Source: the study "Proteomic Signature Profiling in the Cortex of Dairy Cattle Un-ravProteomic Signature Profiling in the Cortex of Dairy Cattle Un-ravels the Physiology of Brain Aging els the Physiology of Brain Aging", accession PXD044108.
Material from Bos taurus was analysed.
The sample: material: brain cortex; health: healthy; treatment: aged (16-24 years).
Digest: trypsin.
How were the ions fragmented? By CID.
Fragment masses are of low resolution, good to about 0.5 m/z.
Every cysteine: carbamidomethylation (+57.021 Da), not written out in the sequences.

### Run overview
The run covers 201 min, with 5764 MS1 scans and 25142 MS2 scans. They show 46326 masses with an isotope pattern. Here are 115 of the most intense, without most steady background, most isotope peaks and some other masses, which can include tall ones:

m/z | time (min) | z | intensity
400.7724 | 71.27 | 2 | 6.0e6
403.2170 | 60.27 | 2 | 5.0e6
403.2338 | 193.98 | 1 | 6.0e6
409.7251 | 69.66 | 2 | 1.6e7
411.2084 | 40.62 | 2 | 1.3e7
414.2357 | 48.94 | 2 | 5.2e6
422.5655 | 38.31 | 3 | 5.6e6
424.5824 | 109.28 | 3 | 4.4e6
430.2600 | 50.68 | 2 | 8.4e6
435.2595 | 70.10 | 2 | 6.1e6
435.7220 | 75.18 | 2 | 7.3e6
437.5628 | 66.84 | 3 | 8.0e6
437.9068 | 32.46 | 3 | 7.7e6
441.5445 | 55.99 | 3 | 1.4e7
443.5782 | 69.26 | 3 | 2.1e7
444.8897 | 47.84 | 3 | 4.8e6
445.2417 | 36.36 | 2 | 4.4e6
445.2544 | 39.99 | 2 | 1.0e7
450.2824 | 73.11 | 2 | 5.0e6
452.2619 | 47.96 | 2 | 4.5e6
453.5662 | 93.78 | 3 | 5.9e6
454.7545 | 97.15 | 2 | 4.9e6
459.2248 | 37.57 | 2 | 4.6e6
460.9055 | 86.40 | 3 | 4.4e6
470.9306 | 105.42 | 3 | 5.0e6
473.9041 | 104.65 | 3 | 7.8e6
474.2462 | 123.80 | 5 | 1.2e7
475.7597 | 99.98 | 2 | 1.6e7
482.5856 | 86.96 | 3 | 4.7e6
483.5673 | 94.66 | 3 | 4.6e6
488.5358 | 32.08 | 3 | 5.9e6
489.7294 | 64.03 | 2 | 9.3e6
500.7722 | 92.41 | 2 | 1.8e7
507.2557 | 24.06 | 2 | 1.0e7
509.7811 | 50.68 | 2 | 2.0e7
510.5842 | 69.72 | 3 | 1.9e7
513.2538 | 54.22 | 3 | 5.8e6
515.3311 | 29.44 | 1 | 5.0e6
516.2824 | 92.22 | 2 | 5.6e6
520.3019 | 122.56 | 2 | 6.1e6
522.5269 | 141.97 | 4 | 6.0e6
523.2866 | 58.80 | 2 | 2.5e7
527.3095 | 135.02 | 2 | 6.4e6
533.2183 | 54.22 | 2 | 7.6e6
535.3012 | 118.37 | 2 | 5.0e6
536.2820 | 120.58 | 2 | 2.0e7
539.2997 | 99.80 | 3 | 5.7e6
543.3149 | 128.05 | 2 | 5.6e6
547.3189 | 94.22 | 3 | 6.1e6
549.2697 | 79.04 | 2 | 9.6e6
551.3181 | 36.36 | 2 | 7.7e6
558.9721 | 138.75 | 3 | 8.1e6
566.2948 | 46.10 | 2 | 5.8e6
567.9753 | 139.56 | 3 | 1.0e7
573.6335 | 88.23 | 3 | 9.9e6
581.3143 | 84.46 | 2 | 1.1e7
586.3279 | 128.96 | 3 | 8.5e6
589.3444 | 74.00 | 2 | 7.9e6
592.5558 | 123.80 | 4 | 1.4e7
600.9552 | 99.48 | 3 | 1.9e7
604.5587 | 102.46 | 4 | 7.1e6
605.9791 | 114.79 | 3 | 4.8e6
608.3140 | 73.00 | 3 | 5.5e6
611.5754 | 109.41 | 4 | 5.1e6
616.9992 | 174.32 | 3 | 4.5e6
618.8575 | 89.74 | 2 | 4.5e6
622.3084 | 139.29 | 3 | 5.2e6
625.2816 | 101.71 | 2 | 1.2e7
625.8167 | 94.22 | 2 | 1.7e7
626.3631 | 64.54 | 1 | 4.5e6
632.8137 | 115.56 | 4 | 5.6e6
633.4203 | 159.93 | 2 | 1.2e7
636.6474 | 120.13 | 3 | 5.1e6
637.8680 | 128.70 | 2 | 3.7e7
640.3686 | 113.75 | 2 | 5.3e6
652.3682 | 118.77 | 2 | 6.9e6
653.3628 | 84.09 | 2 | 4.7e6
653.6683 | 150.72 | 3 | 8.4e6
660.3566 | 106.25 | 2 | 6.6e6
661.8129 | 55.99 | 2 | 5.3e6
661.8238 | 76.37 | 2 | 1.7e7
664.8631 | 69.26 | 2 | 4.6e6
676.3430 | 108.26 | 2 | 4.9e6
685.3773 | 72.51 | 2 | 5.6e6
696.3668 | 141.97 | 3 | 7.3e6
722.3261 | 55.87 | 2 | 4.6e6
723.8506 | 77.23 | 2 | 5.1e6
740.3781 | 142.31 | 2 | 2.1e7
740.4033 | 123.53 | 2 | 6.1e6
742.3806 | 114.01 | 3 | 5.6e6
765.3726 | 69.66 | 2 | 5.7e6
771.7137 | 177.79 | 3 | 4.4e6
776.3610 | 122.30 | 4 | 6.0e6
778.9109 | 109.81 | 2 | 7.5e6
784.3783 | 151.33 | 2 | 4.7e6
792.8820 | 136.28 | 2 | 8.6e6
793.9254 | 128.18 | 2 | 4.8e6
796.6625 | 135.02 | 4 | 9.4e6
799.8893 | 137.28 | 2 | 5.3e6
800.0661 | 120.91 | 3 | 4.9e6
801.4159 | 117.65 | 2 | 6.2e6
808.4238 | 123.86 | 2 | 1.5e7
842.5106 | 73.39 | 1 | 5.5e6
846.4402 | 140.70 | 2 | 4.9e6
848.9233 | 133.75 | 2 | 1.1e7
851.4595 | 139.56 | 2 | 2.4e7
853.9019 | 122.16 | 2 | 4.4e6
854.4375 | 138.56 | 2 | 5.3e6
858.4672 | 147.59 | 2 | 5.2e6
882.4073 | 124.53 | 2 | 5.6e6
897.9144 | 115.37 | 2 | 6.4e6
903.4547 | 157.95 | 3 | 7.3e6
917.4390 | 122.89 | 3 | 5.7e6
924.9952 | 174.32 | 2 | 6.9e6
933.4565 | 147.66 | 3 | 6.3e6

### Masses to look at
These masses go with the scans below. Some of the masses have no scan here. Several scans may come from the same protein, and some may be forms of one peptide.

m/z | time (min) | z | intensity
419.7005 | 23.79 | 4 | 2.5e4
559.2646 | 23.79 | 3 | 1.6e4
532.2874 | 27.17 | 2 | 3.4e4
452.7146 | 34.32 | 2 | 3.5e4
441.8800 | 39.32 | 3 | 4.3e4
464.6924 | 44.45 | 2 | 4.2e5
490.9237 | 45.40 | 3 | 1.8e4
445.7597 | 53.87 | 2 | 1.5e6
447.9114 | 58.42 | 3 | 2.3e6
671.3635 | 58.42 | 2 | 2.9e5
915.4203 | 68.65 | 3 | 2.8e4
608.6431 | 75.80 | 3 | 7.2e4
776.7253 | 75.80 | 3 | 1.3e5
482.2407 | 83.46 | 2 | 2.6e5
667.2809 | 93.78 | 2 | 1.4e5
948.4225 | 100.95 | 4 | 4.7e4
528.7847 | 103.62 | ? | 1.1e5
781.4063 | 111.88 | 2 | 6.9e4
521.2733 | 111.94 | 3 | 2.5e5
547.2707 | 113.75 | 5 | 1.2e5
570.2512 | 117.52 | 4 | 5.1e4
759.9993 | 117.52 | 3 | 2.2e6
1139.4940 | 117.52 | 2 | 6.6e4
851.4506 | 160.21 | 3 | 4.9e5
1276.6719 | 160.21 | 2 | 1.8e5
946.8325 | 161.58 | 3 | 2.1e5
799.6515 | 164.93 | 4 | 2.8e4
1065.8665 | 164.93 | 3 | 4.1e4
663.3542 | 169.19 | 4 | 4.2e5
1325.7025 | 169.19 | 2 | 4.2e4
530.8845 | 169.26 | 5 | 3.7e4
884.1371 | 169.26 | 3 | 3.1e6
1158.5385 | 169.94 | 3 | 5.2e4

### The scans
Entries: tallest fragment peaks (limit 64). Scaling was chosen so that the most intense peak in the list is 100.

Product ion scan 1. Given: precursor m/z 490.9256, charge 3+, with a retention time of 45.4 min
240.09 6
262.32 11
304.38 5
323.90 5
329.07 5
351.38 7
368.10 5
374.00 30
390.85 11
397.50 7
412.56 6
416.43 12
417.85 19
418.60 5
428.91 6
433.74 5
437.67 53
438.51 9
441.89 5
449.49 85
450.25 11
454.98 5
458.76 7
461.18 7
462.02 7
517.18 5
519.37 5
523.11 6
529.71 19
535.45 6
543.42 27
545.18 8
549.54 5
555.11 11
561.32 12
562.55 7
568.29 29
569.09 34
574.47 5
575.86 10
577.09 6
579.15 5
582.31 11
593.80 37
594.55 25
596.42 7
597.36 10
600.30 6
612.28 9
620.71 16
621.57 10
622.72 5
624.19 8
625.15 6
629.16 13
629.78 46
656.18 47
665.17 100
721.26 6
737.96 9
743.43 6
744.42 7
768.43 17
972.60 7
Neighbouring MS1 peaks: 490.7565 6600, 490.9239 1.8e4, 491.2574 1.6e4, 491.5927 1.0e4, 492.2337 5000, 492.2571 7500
Assignment: AAAATLPANEKEER - 99%
Source protein: Solute carrier family 7 member 5 (SLC7A5, A0A3Q1LKY5)
Fragment assignments: 368.10 b(5)-H2O; 543.42 y(9)^2; 561.32 y(4); 593.80 y(10)^2; 596.42 b(7); 629.78 y(11)^2; 665.17 y(12)^2; 972.60 y(8)

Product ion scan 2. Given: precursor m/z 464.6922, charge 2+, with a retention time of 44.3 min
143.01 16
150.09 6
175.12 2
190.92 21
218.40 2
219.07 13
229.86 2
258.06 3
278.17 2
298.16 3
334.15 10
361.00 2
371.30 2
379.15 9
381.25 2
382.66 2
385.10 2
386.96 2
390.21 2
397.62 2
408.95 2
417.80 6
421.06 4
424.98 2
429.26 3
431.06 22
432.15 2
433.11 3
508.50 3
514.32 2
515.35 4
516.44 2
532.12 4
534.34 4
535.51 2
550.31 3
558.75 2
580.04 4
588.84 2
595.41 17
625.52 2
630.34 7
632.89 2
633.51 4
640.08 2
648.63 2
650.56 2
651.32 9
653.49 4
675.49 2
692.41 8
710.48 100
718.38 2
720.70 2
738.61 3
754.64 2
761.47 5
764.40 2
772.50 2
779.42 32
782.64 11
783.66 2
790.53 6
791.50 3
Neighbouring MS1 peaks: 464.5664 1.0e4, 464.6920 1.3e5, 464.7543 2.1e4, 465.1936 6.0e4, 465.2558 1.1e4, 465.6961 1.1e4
Assignment: SMDSETKM - 99%
Source protein: Excitatory amino acid transporter 1 (SLC1A3, P46411)
Fragment assignments: 150.09 y(1); 190.92 a(2); 219.07 b(2); 298.16 y(5)^2; 334.15 b(3); 379.15 y(3); 532.12 b(5)-H2O; 550.31 b(5); 595.41 y(5); 651.32 b(6); 692.41 y(6)-H2O; 710.48 y(6); 761.47 b(7)-H2O; 779.42 b(7)

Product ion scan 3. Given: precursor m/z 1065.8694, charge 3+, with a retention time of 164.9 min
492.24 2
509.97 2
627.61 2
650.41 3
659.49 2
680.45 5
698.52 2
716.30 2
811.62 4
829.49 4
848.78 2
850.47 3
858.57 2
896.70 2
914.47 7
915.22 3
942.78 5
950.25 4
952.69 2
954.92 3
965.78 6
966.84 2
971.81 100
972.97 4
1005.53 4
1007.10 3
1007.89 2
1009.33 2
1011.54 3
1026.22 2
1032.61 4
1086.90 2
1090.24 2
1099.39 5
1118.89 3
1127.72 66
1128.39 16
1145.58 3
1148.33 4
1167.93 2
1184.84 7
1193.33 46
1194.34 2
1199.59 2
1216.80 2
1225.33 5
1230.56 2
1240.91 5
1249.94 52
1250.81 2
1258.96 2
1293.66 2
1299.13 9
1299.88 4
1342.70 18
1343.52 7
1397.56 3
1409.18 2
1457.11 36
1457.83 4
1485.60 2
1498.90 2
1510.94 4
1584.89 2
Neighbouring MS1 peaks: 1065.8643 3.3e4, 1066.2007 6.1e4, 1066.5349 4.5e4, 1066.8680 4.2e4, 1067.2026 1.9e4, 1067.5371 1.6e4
Assignment: LGIPMSVLMGANIANEVADEKFCETTIGSK - 90%
Source protein: Glycerol-3-phosphate dehydrogenase [NAD(+)], cytoplasmic (GPD1, Q5EA88)
Fragment assignments: 811.62 b(8); 942.78 b(9); 950.25 y(17)^2; 971.81 y(27)^3; 1099.39 y(20)^2; 1127.72 y(21)^2; 1184.84 b(12); 1193.33 y(22)^2; 1249.94 y(23)^2; 1299.13 y(24)^2; 1299.88 y(11); 1342.70 y(25)^2; 1457.11 y(27)^2; 1584.89 y(14)

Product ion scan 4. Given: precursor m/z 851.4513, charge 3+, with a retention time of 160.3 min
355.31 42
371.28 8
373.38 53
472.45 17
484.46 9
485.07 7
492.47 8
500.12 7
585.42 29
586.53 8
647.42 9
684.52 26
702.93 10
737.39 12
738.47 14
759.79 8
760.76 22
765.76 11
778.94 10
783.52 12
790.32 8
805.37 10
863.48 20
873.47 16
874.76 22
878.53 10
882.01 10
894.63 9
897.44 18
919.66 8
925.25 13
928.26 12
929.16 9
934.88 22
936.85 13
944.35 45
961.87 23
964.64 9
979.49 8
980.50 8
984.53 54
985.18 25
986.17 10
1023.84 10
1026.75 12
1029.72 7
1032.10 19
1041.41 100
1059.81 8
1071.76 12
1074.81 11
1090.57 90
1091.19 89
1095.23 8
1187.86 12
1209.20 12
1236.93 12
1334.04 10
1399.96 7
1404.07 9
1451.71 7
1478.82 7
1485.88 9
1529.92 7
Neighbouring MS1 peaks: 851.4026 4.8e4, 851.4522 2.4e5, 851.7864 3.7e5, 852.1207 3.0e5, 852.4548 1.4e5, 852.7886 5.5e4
Assignment: LEQLFELADQYQYQVVLVEPK - 99%
Source protein: 2',3'-cyclic-nucleotide 3'-phosphodiesterase (CNP, P06623)
Fragment assignments: 355.31 y(3)-H2O; 371.28 b(3); 373.38 y(3); 472.45 y(4); 484.46 b(4); 585.42 y(5); 586.53 y(5) M+1; 684.52 y(6); 783.52 y(7); 805.37 y(13)^2; 873.47 b(7); 894.63 y(8)-NH3; 897.44 y(15)^2; 944.35 b(8); 961.87 y(16)^2; 984.53 b(16)^2; 1032.10 b(17)-H2O^2; 1041.41 b(17)^2; 1059.81 b(9); 1074.81 y(9); 1090.57 b(18)^2; 1187.86 b(10); 1478.82 b(12)

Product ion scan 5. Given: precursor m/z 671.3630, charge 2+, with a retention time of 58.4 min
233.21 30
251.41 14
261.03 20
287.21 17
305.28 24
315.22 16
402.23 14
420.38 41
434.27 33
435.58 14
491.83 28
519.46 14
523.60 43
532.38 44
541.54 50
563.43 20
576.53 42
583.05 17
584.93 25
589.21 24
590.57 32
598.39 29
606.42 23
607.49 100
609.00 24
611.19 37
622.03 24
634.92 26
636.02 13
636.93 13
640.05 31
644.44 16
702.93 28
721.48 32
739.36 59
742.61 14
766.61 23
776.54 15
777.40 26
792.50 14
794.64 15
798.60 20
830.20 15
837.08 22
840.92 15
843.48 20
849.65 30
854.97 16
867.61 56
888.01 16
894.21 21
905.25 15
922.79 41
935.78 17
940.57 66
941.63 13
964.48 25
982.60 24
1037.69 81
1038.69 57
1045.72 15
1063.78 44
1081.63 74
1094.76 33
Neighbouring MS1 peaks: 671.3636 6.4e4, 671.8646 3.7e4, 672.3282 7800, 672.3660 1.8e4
Assignment: FIVDKYRDGTK - 99%
Source protein: 2',3'-cyclic-nucleotide 3'-phosphodiesterase (CNP, P06623)
Fragment assignments: 233.21 a(2); 305.28 y(3); 420.38 y(4); 434.27 y(7)^2; 541.54 y(9)^2; 576.53 y(5); 739.36 y(6); 766.61 b(6); 867.61 y(7); 922.79 b(7); 982.60 y(8); 1037.69 b(8); 1038.69 b(8) M+1; 1081.63 y(9); 1094.76 b(9)

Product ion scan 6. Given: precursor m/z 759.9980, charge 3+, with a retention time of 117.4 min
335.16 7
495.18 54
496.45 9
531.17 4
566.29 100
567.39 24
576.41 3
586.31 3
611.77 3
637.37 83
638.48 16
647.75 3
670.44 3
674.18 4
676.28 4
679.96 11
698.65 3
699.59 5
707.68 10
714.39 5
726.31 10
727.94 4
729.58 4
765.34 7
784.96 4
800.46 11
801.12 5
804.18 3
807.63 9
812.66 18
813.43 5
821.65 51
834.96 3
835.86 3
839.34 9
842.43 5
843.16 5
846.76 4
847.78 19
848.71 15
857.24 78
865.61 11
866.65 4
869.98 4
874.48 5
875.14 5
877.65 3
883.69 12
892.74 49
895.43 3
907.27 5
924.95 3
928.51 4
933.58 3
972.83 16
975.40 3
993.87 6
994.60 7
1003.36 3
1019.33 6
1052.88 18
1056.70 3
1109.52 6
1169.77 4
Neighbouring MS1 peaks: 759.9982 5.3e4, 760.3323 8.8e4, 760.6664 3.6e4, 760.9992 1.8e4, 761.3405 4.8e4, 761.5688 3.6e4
Assignment: GSFSEEYKQLDEDLAACCR - 99%
Source protein: 2',3'-cyclic-nucleotide 3'-phosphodiesterase (CNP, P06623)
Fragment assignments: 335.16 y(2); 495.18 y(3); 566.29 y(4); 567.39 y(4) M+1; 637.37 y(5) or b(6); 707.68 b(12)^2; 800.46 b(7); 812.66 b(14)-H2O^2 or y(13)-H2O^2; 821.65 y(13)^2 or b(14)^2; 857.24 b(15)^2; 865.61 y(7); 866.65 y(7) M+1; 883.69 b(16)-H2O^2; 892.74 b(16)^2; 928.51 b(8); 972.83 b(17)^2; 994.60 y(8); 1052.88 b(18)^2; 1056.70 b(9); 1109.52 y(9); 1169.77 b(10)

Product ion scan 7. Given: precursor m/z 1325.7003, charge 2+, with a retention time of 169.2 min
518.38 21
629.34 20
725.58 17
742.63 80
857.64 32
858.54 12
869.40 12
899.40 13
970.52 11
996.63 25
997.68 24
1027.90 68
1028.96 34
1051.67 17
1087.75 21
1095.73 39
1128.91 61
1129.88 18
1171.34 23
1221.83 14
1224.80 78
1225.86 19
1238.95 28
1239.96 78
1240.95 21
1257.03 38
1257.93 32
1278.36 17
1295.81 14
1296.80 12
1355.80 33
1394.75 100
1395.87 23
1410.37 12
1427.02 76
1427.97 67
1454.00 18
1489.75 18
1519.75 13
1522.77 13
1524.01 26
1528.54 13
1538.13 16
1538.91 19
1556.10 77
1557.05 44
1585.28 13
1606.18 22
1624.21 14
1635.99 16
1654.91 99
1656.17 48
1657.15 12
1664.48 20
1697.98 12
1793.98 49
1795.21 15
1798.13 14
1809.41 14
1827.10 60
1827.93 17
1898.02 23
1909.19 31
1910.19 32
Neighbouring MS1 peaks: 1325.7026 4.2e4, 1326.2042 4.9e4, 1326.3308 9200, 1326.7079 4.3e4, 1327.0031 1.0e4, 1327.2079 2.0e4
Assignment: AHITLGCAGDVEAVQTGIDLLEIVR - 99%
Source protein: 2',3'-cyclic-nucleotide 3'-phosphodiesterase (CNP, P06623)
Fragment assignments: 518.38 b(5)-H2O; 629.34 y(5); 725.58 a(7) or y(6)-NH3; 742.63 y(6); 857.64 y(7); 858.54 y(7) M+1; 970.52 y(8); 996.63 b(10); 1027.90 y(9); 1028.96 y(9) M+1; 1095.73 b(11); 1128.91 y(10); 1129.88 y(10) M+1; 1221.83 y(23)^2; 1224.80 b(12); 1225.86 b(12) M+1; 1238.95 y(11)-H2O or b(24)^2; 1257.03 y(11); 1257.93 y(11) M+1; 1295.81 b(13); 1296.80 b(13) M+1; 1355.80 y(12); 1394.75 b(14); 1395.87 b(14) M+1; 1427.02 y(13); 1427.97 y(13) M+1; 1522.77 b(15); 1538.13 y(14)-H2O; 1556.10 y(14); 1557.05 y(14) M+1; 1654.91 y(15); 1793.98 b(18); 1827.10 y(17); 1827.93 y(17) M+1; 1898.02 y(18); 1909.19 b(19); 1910.19 b(19) M+1

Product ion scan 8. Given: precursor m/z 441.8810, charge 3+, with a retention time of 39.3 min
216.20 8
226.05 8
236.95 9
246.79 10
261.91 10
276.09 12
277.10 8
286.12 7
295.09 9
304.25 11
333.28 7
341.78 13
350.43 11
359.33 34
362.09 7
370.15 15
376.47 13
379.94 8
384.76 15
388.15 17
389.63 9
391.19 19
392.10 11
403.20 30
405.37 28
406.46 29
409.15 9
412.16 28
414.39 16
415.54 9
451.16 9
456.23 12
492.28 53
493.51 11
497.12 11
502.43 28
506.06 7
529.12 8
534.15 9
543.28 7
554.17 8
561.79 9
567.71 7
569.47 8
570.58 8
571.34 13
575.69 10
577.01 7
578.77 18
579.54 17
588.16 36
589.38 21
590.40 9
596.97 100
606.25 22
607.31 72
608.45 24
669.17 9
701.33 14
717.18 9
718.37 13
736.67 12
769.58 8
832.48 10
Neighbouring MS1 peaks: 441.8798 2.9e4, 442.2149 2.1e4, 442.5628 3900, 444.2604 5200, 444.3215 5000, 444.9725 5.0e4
Assignment: MKELSQDSTER - 99%
Source protein: Spermine synthase (SMS, Q3SZA5)
Fragment assignments: 304.25 y(2); 359.33 b(6)^2; 405.37 y(3); 492.28 y(4); 571.34 b(5)-H2O; 596.97 y(10)^2; 607.31 y(5); 608.45 y(5) M+1; 832.48 b(7)

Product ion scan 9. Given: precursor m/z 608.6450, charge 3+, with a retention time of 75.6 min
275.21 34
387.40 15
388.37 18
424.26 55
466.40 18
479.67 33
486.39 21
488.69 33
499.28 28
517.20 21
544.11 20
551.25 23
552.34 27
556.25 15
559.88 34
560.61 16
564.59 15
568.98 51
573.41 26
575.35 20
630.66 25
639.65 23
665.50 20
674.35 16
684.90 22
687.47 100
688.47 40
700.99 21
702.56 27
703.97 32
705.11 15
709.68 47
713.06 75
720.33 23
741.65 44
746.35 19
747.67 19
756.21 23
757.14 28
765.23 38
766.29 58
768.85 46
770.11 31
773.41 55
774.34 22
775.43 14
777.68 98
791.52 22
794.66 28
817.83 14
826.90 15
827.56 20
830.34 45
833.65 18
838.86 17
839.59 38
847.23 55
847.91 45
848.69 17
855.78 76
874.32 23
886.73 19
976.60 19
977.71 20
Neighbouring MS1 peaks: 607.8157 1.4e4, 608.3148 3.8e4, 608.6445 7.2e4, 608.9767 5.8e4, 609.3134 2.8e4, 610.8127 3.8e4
Assignment: EIVHLQAGQ(+0.98)CGNQIGAK - 85% or EIVHLQAGQCGNQIGAK selected as M+1 - 10%
Source protein: Tubulin beta-2B chain (TUBB2B, Q6B856) (or a close relative)
Fragment assignments, assuming the first: 275.21 y(3); 388.37 y(4); 424.26 y(8)^2; 488.69 y(9)^2; 517.20 y(10)^2; 687.47 y(7); 688.47 y(7) M+1; 720.33 b(6); 791.52 b(7) or y(15)^2; 839.59 b(16)^2; 847.91 y(16)^2; 976.60 y(9); 977.71 b(9)

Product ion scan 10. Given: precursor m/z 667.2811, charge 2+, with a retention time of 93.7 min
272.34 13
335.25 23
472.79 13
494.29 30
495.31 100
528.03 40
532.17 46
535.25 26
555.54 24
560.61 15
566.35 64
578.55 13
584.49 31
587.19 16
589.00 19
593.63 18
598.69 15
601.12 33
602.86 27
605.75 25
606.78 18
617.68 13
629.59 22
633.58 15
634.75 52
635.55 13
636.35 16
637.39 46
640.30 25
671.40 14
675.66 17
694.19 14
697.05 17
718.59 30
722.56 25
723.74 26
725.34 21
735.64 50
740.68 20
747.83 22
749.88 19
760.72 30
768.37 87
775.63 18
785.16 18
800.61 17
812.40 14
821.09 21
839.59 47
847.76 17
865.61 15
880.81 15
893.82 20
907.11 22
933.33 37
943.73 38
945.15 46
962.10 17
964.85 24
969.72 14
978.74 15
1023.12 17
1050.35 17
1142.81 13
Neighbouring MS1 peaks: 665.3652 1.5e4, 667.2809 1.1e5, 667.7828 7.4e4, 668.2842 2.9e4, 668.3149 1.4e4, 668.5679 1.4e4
Compared with scan 6, this peptide measures about 944.42 Da lighter. Shared peaks include that scan's y(2), y(3), y(4) and y(7).
Assignment: (-17.03)-QLDEDLAACCR - 99%
Source protein: 2',3'-cyclic-nucleotide 3'-phosphodiesterase (CNP, P06623)
Fragment assignments: 335.25 y(2); 495.31 y(3); 555.54 y(9)^2; 566.35 y(4); 584.49 b(5); 637.39 y(5); 768.37 b(7); 839.59 b(8); 865.61 y(7)

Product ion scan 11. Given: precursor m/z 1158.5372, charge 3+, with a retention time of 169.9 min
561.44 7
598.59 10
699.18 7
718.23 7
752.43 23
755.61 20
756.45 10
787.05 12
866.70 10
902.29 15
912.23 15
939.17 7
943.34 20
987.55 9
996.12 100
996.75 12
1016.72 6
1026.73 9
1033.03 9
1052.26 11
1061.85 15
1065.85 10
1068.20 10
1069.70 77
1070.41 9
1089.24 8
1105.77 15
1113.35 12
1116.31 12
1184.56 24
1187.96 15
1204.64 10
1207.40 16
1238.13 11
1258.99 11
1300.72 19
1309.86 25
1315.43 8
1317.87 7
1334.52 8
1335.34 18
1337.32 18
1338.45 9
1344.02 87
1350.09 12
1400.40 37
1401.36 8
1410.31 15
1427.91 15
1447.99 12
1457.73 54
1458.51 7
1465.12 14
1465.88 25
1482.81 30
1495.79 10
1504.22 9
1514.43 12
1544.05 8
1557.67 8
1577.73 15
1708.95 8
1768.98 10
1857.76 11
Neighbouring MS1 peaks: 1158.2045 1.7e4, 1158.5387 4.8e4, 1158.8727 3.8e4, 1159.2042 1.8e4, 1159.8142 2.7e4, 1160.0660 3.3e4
Assignment: DEDAENLGNFVMFPANGNIDLMYFPYYGKK selected as M+1 - 60% or DEDAENLGNFVMFPAN(+0.98)GNIDLMYFPYYGKK - 20% or something unlisted - 20%
Either deamidation, or the instrument picked a heavier isotope.
Source protein: a variant or close relative of Sodium/potassium-transporting ATPase subunit beta-2 (ATP1B2, Q28030), if the peptide is right
Fragment assignments, assuming the first: 755.61 y(6); 756.45 y(6) M+1; 912.23 y(15)^2; 996.12 y(17)^2; 1065.85 y(8); 1069.70 y(18)^2; 1105.77 b(10); 1184.56 y(20)^2; 1204.64 b(11); 1309.86 y(10); 1315.43 y(22)^2; 1317.87 b(12)-H2O; 1344.02 y(23)^2; 1400.40 y(24)^2; 1482.81 b(13); 1557.67 y(27)^2; 1708.95 y(14)

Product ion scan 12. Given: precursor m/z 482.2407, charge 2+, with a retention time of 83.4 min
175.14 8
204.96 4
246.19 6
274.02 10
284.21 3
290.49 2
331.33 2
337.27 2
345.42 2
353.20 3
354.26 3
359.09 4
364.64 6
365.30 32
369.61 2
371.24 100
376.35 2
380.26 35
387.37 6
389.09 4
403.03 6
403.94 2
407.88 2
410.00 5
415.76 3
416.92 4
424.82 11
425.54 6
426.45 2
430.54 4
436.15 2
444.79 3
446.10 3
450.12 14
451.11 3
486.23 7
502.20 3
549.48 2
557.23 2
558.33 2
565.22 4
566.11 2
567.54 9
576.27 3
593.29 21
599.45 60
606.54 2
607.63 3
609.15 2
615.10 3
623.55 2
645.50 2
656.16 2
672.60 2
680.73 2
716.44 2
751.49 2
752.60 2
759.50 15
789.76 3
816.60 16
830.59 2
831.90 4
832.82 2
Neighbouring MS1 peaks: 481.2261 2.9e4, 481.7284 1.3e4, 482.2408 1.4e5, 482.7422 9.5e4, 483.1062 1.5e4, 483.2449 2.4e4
Assignment: FGCLDPVR - 99%
Source protein: Glycogen phosphorylase, muscle form (PYGM, P79334)
Fragment assignments: 175.14 y(1); 274.02 y(2); 354.26 y(3)-NH3; 365.30 b(3); 371.24 y(3); 380.26 y(6)^2; 450.12 a(4); 486.23 y(4); 593.29 b(5); 599.45 y(5); 759.50 y(6); 816.60 y(7)

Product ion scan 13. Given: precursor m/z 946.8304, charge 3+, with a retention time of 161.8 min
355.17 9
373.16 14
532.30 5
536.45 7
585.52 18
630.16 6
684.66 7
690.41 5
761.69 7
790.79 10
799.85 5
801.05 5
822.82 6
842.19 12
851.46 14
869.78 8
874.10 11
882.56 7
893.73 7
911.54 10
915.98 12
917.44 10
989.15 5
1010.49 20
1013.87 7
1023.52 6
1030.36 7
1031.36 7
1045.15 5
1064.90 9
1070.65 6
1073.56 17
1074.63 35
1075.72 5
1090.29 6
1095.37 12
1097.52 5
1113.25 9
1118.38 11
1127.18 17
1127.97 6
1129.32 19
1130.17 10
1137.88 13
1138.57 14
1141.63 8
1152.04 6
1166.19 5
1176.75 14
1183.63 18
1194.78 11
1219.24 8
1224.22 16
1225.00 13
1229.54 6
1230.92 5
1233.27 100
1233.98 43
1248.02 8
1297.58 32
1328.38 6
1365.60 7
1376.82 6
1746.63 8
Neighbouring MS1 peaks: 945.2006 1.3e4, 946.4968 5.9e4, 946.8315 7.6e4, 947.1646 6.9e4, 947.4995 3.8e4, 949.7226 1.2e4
Assignment: ERLEQLFELADQYQYQVVLVEPK selected as M+1 - 90%
Source protein: 2',3'-cyclic-nucleotide 3'-phosphodiesterase (CNP, P06623)
Fragment assignments: 355.17 y(3)-H2O; 373.16 y(3); 585.52 y(5); 882.56 b(14)^2; 911.54 y(8); 1074.63 y(9); 1075.72 y(9) M+1; 1127.18 b(18)^2; 1141.63 b(9)-NH3; 1183.63 b(19)^2; 1224.22 b(20)-H2O^2; 1229.54 b(10); 1233.27 b(20)^2; 1297.58 b(21)^2; 1365.60 y(11)

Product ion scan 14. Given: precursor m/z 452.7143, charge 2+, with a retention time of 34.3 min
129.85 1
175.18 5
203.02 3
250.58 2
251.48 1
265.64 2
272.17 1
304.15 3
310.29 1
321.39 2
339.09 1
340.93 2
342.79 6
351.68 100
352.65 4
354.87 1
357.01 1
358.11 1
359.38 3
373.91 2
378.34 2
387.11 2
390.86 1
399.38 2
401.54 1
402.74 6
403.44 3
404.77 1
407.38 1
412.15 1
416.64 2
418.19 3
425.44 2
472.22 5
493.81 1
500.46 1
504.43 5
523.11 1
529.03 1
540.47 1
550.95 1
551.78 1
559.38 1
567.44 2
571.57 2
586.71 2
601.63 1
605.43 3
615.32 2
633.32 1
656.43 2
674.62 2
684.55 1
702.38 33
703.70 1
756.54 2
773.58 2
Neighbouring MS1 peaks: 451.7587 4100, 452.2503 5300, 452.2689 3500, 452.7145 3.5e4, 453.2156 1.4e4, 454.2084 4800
Assignment: MAPTAEER - 99%
Source protein: Acyl-coenzyme A thioesterase 9, mitochondrial (ACOT9, Q3SWX2)
Fragment assignments: 203.02 b(2); 304.15 y(2); 342.79 y(6)-H2O^2; 351.68 y(6)^2; 378.34 y(7)-H2O^2; 472.22 b(5); 504.43 y(4); 605.43 y(5); 702.38 y(6)

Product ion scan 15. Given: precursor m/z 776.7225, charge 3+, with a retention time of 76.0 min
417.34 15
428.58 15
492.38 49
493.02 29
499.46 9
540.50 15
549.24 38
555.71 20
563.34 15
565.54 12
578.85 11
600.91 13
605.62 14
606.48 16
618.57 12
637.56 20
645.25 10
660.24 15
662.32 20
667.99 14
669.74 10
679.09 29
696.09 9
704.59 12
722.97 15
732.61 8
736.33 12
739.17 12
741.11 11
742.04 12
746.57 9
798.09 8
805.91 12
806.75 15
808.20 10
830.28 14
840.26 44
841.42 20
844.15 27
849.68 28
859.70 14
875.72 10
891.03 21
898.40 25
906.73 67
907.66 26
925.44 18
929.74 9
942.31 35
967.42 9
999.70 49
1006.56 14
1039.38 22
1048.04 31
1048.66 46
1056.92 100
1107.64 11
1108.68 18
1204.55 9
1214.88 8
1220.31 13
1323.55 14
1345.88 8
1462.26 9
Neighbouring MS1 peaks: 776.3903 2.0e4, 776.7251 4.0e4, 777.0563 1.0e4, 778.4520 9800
Assignment: NTNDANSCQIIIPQNQ(+0.98)VNRK - 30% or NTNDANSCQIIIPQNQVN(+0.98)RK - 20% or NTNDANSCQIIIPQN(+0.98)QVNRK - 20% or NTNDANSCQIIIPQ(+0.98)NQVNRK - 10% or something unlisted - 20%
Localization is not certain.
Source protein: Rab GDP dissociation inhibitor alpha (GDI1, P21856) (or a close relative), if the peptide is right
Fragment assignments, assuming the first: 417.34 y(3); 493.02 y(8)^2; 549.24 y(9)^2; 645.25 y(5); 662.32 y(11)^2; 806.75 y(13)^2; 906.73 b(16)^2 or y(15)^2; 942.31 y(16)^2; 967.42 y(8)-NH3; 999.70 y(17)^2; 1048.04 y(18)-H2O^2; 1056.92 y(18)^2; 1107.64 y(19)^2

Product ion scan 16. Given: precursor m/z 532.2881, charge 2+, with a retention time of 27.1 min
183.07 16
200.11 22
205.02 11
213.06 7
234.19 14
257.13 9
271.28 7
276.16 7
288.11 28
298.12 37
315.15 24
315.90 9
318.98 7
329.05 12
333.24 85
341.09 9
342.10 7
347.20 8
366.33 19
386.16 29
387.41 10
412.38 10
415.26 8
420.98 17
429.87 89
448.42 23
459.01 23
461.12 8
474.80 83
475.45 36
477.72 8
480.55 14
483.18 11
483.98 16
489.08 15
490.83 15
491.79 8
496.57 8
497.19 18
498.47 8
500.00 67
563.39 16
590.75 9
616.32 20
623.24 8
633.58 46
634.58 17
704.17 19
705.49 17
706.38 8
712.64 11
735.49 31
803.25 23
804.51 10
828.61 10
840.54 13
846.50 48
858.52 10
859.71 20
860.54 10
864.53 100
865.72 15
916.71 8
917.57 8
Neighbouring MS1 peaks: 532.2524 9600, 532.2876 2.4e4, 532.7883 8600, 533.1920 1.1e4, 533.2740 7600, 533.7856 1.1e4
Assignment: AKETADTISK - 99%
Source protein: Receptor expression-enhancing protein 5 (REEP5, Q29RM3)
Fragment assignments: 183.07 b(2)-NH3; 200.11 b(2); 234.19 y(2); 347.20 y(3); 412.38 b(4)-H2O; 448.42 y(4); 563.39 y(5); 616.32 b(6); 735.49 y(7); 864.53 y(8); 865.72 y(8) M+1; 917.57 b(9)

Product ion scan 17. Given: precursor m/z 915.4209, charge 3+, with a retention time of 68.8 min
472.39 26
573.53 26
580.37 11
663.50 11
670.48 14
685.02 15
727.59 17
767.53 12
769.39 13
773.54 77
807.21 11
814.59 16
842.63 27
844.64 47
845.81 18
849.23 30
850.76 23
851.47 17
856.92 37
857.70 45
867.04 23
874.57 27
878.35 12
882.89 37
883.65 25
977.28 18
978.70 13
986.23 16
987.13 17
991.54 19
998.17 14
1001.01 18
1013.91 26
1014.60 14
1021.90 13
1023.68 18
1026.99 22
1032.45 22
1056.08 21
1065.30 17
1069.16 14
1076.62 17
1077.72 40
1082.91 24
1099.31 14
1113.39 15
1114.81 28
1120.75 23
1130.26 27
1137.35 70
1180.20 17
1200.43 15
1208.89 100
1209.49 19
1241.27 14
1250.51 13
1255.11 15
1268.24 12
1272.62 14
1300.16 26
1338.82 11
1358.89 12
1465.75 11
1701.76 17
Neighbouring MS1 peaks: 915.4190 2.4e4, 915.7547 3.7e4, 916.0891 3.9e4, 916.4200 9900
Assignment: AEGAGTEEEGTPKEN(+0.98)EAQAAAETPEVK - 85% or AEGAGTEEEGTPKENEAQ(+0.98)AAAETPEVK - 10%
Localization is not certain.
Source protein: Brain acid soluble protein 1 (BASP1, P80724)
Fragment assignments, assuming the first: 472.39 y(4); 573.53 y(5); 685.02 b(14)-H2O^2; 773.54 y(7); 807.21 b(16)-H2O^2; 842.63 b(17)-H2O^2; 844.64 y(8); 845.81 y(8) M+1; 851.47 b(17)^2; 856.92 y(16)^2; 874.57 b(9); 1014.60 b(11)-H2O; 1032.45 b(11); 1065.30 y(20)^2; 1077.72 b(22)-H2O^2; 1114.81 y(11); 1137.35 b(23)^2; 1180.20 y(22)^2; 1208.89 y(23)^2; 1241.27 b(25)-H2O^2; 1250.51 b(25)^2; 1272.62 y(25)^2; 1358.89 y(13); 1701.76 b(17)

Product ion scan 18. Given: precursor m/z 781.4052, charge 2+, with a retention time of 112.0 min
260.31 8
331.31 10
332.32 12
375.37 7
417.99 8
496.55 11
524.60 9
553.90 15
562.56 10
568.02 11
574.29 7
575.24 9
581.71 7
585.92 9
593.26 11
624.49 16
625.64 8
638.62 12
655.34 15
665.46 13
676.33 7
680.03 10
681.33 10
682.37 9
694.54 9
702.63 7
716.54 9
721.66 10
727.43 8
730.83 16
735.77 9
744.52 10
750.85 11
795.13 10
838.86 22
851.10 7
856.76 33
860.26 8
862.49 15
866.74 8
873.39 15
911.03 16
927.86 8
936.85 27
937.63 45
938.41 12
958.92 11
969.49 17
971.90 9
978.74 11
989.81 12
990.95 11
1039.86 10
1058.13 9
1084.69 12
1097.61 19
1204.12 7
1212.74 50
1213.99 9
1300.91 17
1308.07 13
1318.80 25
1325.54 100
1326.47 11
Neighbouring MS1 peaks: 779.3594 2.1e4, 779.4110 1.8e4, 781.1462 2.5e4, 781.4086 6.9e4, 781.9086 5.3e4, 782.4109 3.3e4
Assignment: HVIDQLSSGFFSPK - 99%
Source protein: Glycogen phosphorylase, muscle form (PYGM, P79334)
Fragment assignments: 331.31 y(3); 332.32 b(3)-H2O; 593.26 b(5); 665.46 y(6)-NH3; 856.76 y(8); 862.49 b(8)-H2O; 937.63 b(9); 969.49 y(9); 1084.69 b(10); 1097.61 y(10); 1212.74 y(11); 1300.91 b(12)-H2O; 1318.80 b(12); 1325.54 y(12); 1326.47 y(12) M+1

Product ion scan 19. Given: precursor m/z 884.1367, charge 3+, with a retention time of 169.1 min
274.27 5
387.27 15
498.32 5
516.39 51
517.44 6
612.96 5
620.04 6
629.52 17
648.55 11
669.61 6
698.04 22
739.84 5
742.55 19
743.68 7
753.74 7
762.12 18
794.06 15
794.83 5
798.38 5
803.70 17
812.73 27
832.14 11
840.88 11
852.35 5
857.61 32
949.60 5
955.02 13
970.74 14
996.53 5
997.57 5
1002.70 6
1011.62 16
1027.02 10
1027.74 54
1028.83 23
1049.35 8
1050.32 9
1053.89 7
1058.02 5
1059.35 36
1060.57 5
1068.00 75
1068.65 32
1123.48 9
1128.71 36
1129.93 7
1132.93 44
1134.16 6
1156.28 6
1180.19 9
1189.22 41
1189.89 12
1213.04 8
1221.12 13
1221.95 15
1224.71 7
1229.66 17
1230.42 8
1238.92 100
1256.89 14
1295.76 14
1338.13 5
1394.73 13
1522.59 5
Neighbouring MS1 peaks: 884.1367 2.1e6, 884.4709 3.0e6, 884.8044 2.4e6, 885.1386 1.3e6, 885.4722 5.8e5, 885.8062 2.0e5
Same neutral mass as scan 7, at another charge and at about the same time. The peaks in common include scan 7's y(5), y(6), y(7), y(8), y(9), y(10), y(11) and y(23)^2.
Assignment: AHITLGCAGDVEAVQTGIDLLEIVR - 99%
Source protein: 2',3'-cyclic-nucleotide 3'-phosphodiesterase (CNP, P06623)
Fragment assignments: 274.27 y(2); 387.27 y(3); 498.32 y(4)-H2O; 516.39 y(4); 517.44 y(4) M+1; 612.96 b(12)^2; 629.52 y(5); 648.55 b(13)^2; 669.61 y(12)-H2O^2; 698.04 b(14)^2; 742.55 y(6); 743.68 y(6) M+1; 762.12 b(15)^2; 803.70 b(16)-H2O^2; 812.73 b(16)^2; 832.14 b(17)-H2O^2; 840.88 b(17)^2; 857.61 y(7); 949.60 y(18)^2; 955.02 b(19)^2; 970.74 y(8); 996.53 b(10); 1002.70 b(20)-H2O^2; 1011.62 b(20)^2; 1027.74 y(9); 1028.83 y(9) M+1; 1049.35 y(20)-H2O^2; 1058.02 y(20)^2; 1059.35 b(21)-H2O^2; 1068.00 b(21)^2; 1128.71 y(10); 1132.93 b(22)^2; 1156.28 y(22)-H2O^2; 1180.19 b(23)-H2O^2; 1189.22 b(23)^2; 1221.95 y(23)^2; 1224.71 b(12); 1229.66 b(24)-H2O^2; 1238.92 b(24)^2; 1256.89 y(11); 1295.76 b(13); 1394.73 b(14)

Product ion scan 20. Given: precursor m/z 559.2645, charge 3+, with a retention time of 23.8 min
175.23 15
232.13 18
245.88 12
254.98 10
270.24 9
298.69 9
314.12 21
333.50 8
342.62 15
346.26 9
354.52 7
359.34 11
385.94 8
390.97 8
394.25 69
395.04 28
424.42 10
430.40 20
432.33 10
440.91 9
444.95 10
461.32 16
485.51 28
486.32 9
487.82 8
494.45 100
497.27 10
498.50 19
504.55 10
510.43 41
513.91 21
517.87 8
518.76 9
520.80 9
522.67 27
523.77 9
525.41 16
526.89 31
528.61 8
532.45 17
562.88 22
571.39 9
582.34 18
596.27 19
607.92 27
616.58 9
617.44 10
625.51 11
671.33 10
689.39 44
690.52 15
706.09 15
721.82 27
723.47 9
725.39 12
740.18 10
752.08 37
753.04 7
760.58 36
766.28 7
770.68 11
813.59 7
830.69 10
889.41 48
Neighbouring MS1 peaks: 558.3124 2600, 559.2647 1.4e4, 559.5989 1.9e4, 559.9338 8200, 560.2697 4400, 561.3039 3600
Assignment: SSGGREDAESSGPQRR - 90%
Source protein: Jupiter microtubule associated homolog 1 (JPT1, Q3T0T5)
Fragment assignments: 175.23 y(1); 232.13 b(3); 394.25 y(7)^2; 494.45 y(9)^2; 532.45 b(11)^2; 616.58 y(11)^2; 671.33 b(7)-H2O; 689.39 b(7); 690.52 b(7) M+1; 889.41 b(9)

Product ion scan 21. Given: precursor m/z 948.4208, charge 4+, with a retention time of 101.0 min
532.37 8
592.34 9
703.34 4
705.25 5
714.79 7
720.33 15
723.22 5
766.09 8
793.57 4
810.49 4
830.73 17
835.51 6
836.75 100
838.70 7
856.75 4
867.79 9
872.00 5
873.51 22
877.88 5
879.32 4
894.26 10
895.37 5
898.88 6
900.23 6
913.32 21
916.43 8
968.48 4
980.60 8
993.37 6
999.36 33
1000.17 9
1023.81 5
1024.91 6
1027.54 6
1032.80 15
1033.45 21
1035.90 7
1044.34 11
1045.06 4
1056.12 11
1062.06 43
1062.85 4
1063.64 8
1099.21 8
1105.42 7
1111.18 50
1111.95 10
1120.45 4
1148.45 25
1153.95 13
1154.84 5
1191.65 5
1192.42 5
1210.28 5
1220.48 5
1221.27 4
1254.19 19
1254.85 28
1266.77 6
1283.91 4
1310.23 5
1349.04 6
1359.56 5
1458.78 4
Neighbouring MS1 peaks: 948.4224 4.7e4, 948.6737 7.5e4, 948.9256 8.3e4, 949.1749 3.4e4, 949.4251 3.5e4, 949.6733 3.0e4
Assignment: MSLEFSTGDSTQPN(+0.98)GGLSHTGTPKPAGAPMDQPCCR - 90%
Source protein: SH3 domain containing GRB2 like 2, endophilin A1 (SH3GL2, Q08DX1)
Fragment assignments: 592.34 y(4); 703.34 y(5)-NH3; 720.33 y(5); 836.75 y(24)^3; 867.79 b(26)^3; 872.00 y(16)^2; 968.48 b(9); 999.36 y(29)^3; 1062.06 y(31)^3; 1063.64 y(8); 1111.18 y(32)^3; 1148.45 y(22)^2; 1153.95 y(33)^3; 1191.65 y(10); 1254.19 y(24)^2; 1359.56 y(12)

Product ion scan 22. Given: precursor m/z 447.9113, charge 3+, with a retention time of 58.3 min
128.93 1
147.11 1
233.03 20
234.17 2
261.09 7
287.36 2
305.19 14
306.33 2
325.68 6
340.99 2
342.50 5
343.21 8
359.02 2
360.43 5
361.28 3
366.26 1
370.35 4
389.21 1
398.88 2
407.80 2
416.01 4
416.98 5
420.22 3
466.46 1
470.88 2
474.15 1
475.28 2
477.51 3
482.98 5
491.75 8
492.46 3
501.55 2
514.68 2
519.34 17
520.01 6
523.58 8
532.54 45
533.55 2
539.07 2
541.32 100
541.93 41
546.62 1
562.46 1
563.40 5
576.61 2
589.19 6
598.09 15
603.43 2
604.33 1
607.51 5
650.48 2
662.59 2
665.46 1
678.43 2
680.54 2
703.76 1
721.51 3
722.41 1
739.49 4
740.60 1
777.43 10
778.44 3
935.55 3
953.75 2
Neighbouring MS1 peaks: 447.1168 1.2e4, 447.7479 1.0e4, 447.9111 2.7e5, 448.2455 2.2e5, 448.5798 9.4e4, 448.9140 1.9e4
The same neutral mass as scan 5, in a different charge state and at about the same time. Shared peaks include scan 5's y(3), y(4), y(6) and y(9)^2.
Assignment: FIVDKYRDGTK - 99%
Source protein: 2',3'-cyclic-nucleotide 3'-phosphodiesterase (CNP, P06623)
Fragment assignments: 233.03 a(2); 261.09 b(2); 305.19 y(3); 360.43 b(3); 370.35 y(6)^2; 420.22 y(4); 491.75 y(8)^2; 519.34 b(8)^2; 532.54 y(9)-H2O^2; 541.32 y(9)^2; 598.09 y(10)^2; 603.43 b(5); 604.33 b(5) M+1; 739.49 y(6); 740.60 y(6) M+1

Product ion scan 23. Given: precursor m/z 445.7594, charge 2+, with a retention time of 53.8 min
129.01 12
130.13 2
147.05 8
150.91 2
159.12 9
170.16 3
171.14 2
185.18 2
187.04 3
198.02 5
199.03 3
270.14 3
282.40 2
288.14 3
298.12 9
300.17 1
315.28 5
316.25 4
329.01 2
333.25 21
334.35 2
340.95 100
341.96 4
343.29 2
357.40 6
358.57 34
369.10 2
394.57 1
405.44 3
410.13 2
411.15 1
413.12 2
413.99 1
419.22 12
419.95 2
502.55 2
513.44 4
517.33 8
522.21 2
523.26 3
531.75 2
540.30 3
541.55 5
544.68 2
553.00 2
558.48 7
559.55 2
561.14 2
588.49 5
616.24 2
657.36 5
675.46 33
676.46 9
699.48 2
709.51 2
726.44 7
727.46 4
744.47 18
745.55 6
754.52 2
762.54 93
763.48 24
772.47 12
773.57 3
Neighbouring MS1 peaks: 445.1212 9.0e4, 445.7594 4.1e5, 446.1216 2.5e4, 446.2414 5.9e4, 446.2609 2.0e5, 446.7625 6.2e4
Assignment: KSSAALWK - 99%
Source protein: 2',3'-cyclic-nucleotide 3'-phosphodiesterase (CNP, P06623)
Fragment assignments: 129.01 y(1)-H2O; 147.05 y(1); 159.12 immonium W; 315.28 y(2)-H2O; 333.25 y(2); 517.33 y(4); 540.30 b(6)-H2O; 558.48 b(6); 559.55 b(6) M+1; 588.49 y(5); 657.36 y(6)-H2O; 675.46 y(6); 676.46 y(6) M+1; 726.44 b(7)-H2O; 744.47 b(7); 762.54 y(7); 763.48 y(7) M+1

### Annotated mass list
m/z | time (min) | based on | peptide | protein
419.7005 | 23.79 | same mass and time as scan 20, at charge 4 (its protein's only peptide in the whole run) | SSGGREDAESSGPQRR | JPT1 (rests on one peptide)
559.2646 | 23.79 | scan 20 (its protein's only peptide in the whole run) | SSGGREDAESSGPQRR | JPT1 (rests on one peptide)
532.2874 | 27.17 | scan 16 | AKETADTISK | REEP5
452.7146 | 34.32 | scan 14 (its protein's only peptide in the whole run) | MAPTAEER | ACOT9 (rests on one peptide)
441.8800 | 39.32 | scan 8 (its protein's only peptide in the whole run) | MKELSQDSTER | SMS (rests on one peptide)
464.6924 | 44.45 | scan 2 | SMDSETKM | SLC1A3
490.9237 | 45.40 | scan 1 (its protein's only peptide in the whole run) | AAAATLPANEKEER | SLC7A5 (rests on one peptide)
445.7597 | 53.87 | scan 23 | KSSAALWK | CNP
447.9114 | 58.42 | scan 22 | FIVDKYRDGTK | CNP
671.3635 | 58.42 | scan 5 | FIVDKYRDGTK | CNP
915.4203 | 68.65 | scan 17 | AEGAGTEEEGTPKEN(+0.98)EAQAAAETPEVK (site uncertain) | BASP1
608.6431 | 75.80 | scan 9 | EIVHLQAGQ(+0.98)CGNQIGAK (modification uncertain) | TUBB2B (or a close relative)
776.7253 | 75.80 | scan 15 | NTNDANSCQIIIPQNQ(+0.98)VNRK (only a guess) | GDI1 (or a close relative), if the peptide is right
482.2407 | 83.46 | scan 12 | FGCLDPVR | PYGM
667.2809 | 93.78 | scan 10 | (-17.03)-QLDEDLAACCR | CNP
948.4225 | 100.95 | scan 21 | MSLEFSTGDSTQPN(+0.98)GGLSHTGTPKPAGAPMDQPCCR | SH3GL2
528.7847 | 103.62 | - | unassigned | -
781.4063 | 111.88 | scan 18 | HVIDQLSSGFFSPK | PYGM
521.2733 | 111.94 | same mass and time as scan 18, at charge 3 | HVIDQLSSGFFSPK | PYGM
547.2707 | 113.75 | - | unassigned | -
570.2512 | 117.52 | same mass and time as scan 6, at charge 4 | GSFSEEYKQLDEDLAACCR | CNP
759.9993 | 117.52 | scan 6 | GSFSEEYKQLDEDLAACCR | CNP
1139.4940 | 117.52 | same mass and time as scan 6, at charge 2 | GSFSEEYKQLDEDLAACCR | CNP
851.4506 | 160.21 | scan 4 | LEQLFELADQYQYQVVLVEPK | CNP
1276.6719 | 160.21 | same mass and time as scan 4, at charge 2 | LEQLFELADQYQYQVVLVEPK | CNP
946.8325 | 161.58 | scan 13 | ERLEQLFELADQYQYQVVLVEPK selected as M+1 | CNP
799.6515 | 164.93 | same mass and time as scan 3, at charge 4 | LGIPMSVLMGANIANEVADEKFCETTIGSK | GPD1
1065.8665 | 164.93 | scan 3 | LGIPMSVLMGANIANEVADEKFCETTIGSK | GPD1
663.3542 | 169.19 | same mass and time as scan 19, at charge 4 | AHITLGCAGDVEAVQTGIDLLEIVR | CNP
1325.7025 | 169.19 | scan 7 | AHITLGCAGDVEAVQTGIDLLEIVR | CNP
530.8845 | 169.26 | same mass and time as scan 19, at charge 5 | AHITLGCAGDVEAVQTGIDLLEIVR | CNP
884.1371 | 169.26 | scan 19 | AHITLGCAGDVEAVQTGIDLLEIVR | CNP
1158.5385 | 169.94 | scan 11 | DEDAENLGNFVMFPANGNIDLMYFPYYGKK selected as M+1 (uncertain) | a variant or close relative of ATP1B2, if the peptide is right

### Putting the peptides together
- Scans 4, 5, 6, 7, 10, 13, 19, 22 and 23: 7 peptides of 2',3'-cyclic-nucleotide 3'-phosphodiesterase (CNP, P06623). These scans cover residues 49-59, 74-92, 108-130, 176-183 and 308-332 of its 400 residues.
- Scans 12 and 18: 2 peptides of Glycogen phosphorylase, muscle form (PYGM, P79334). These scans cover residues 317-324 and 741-754 of its 842 residues.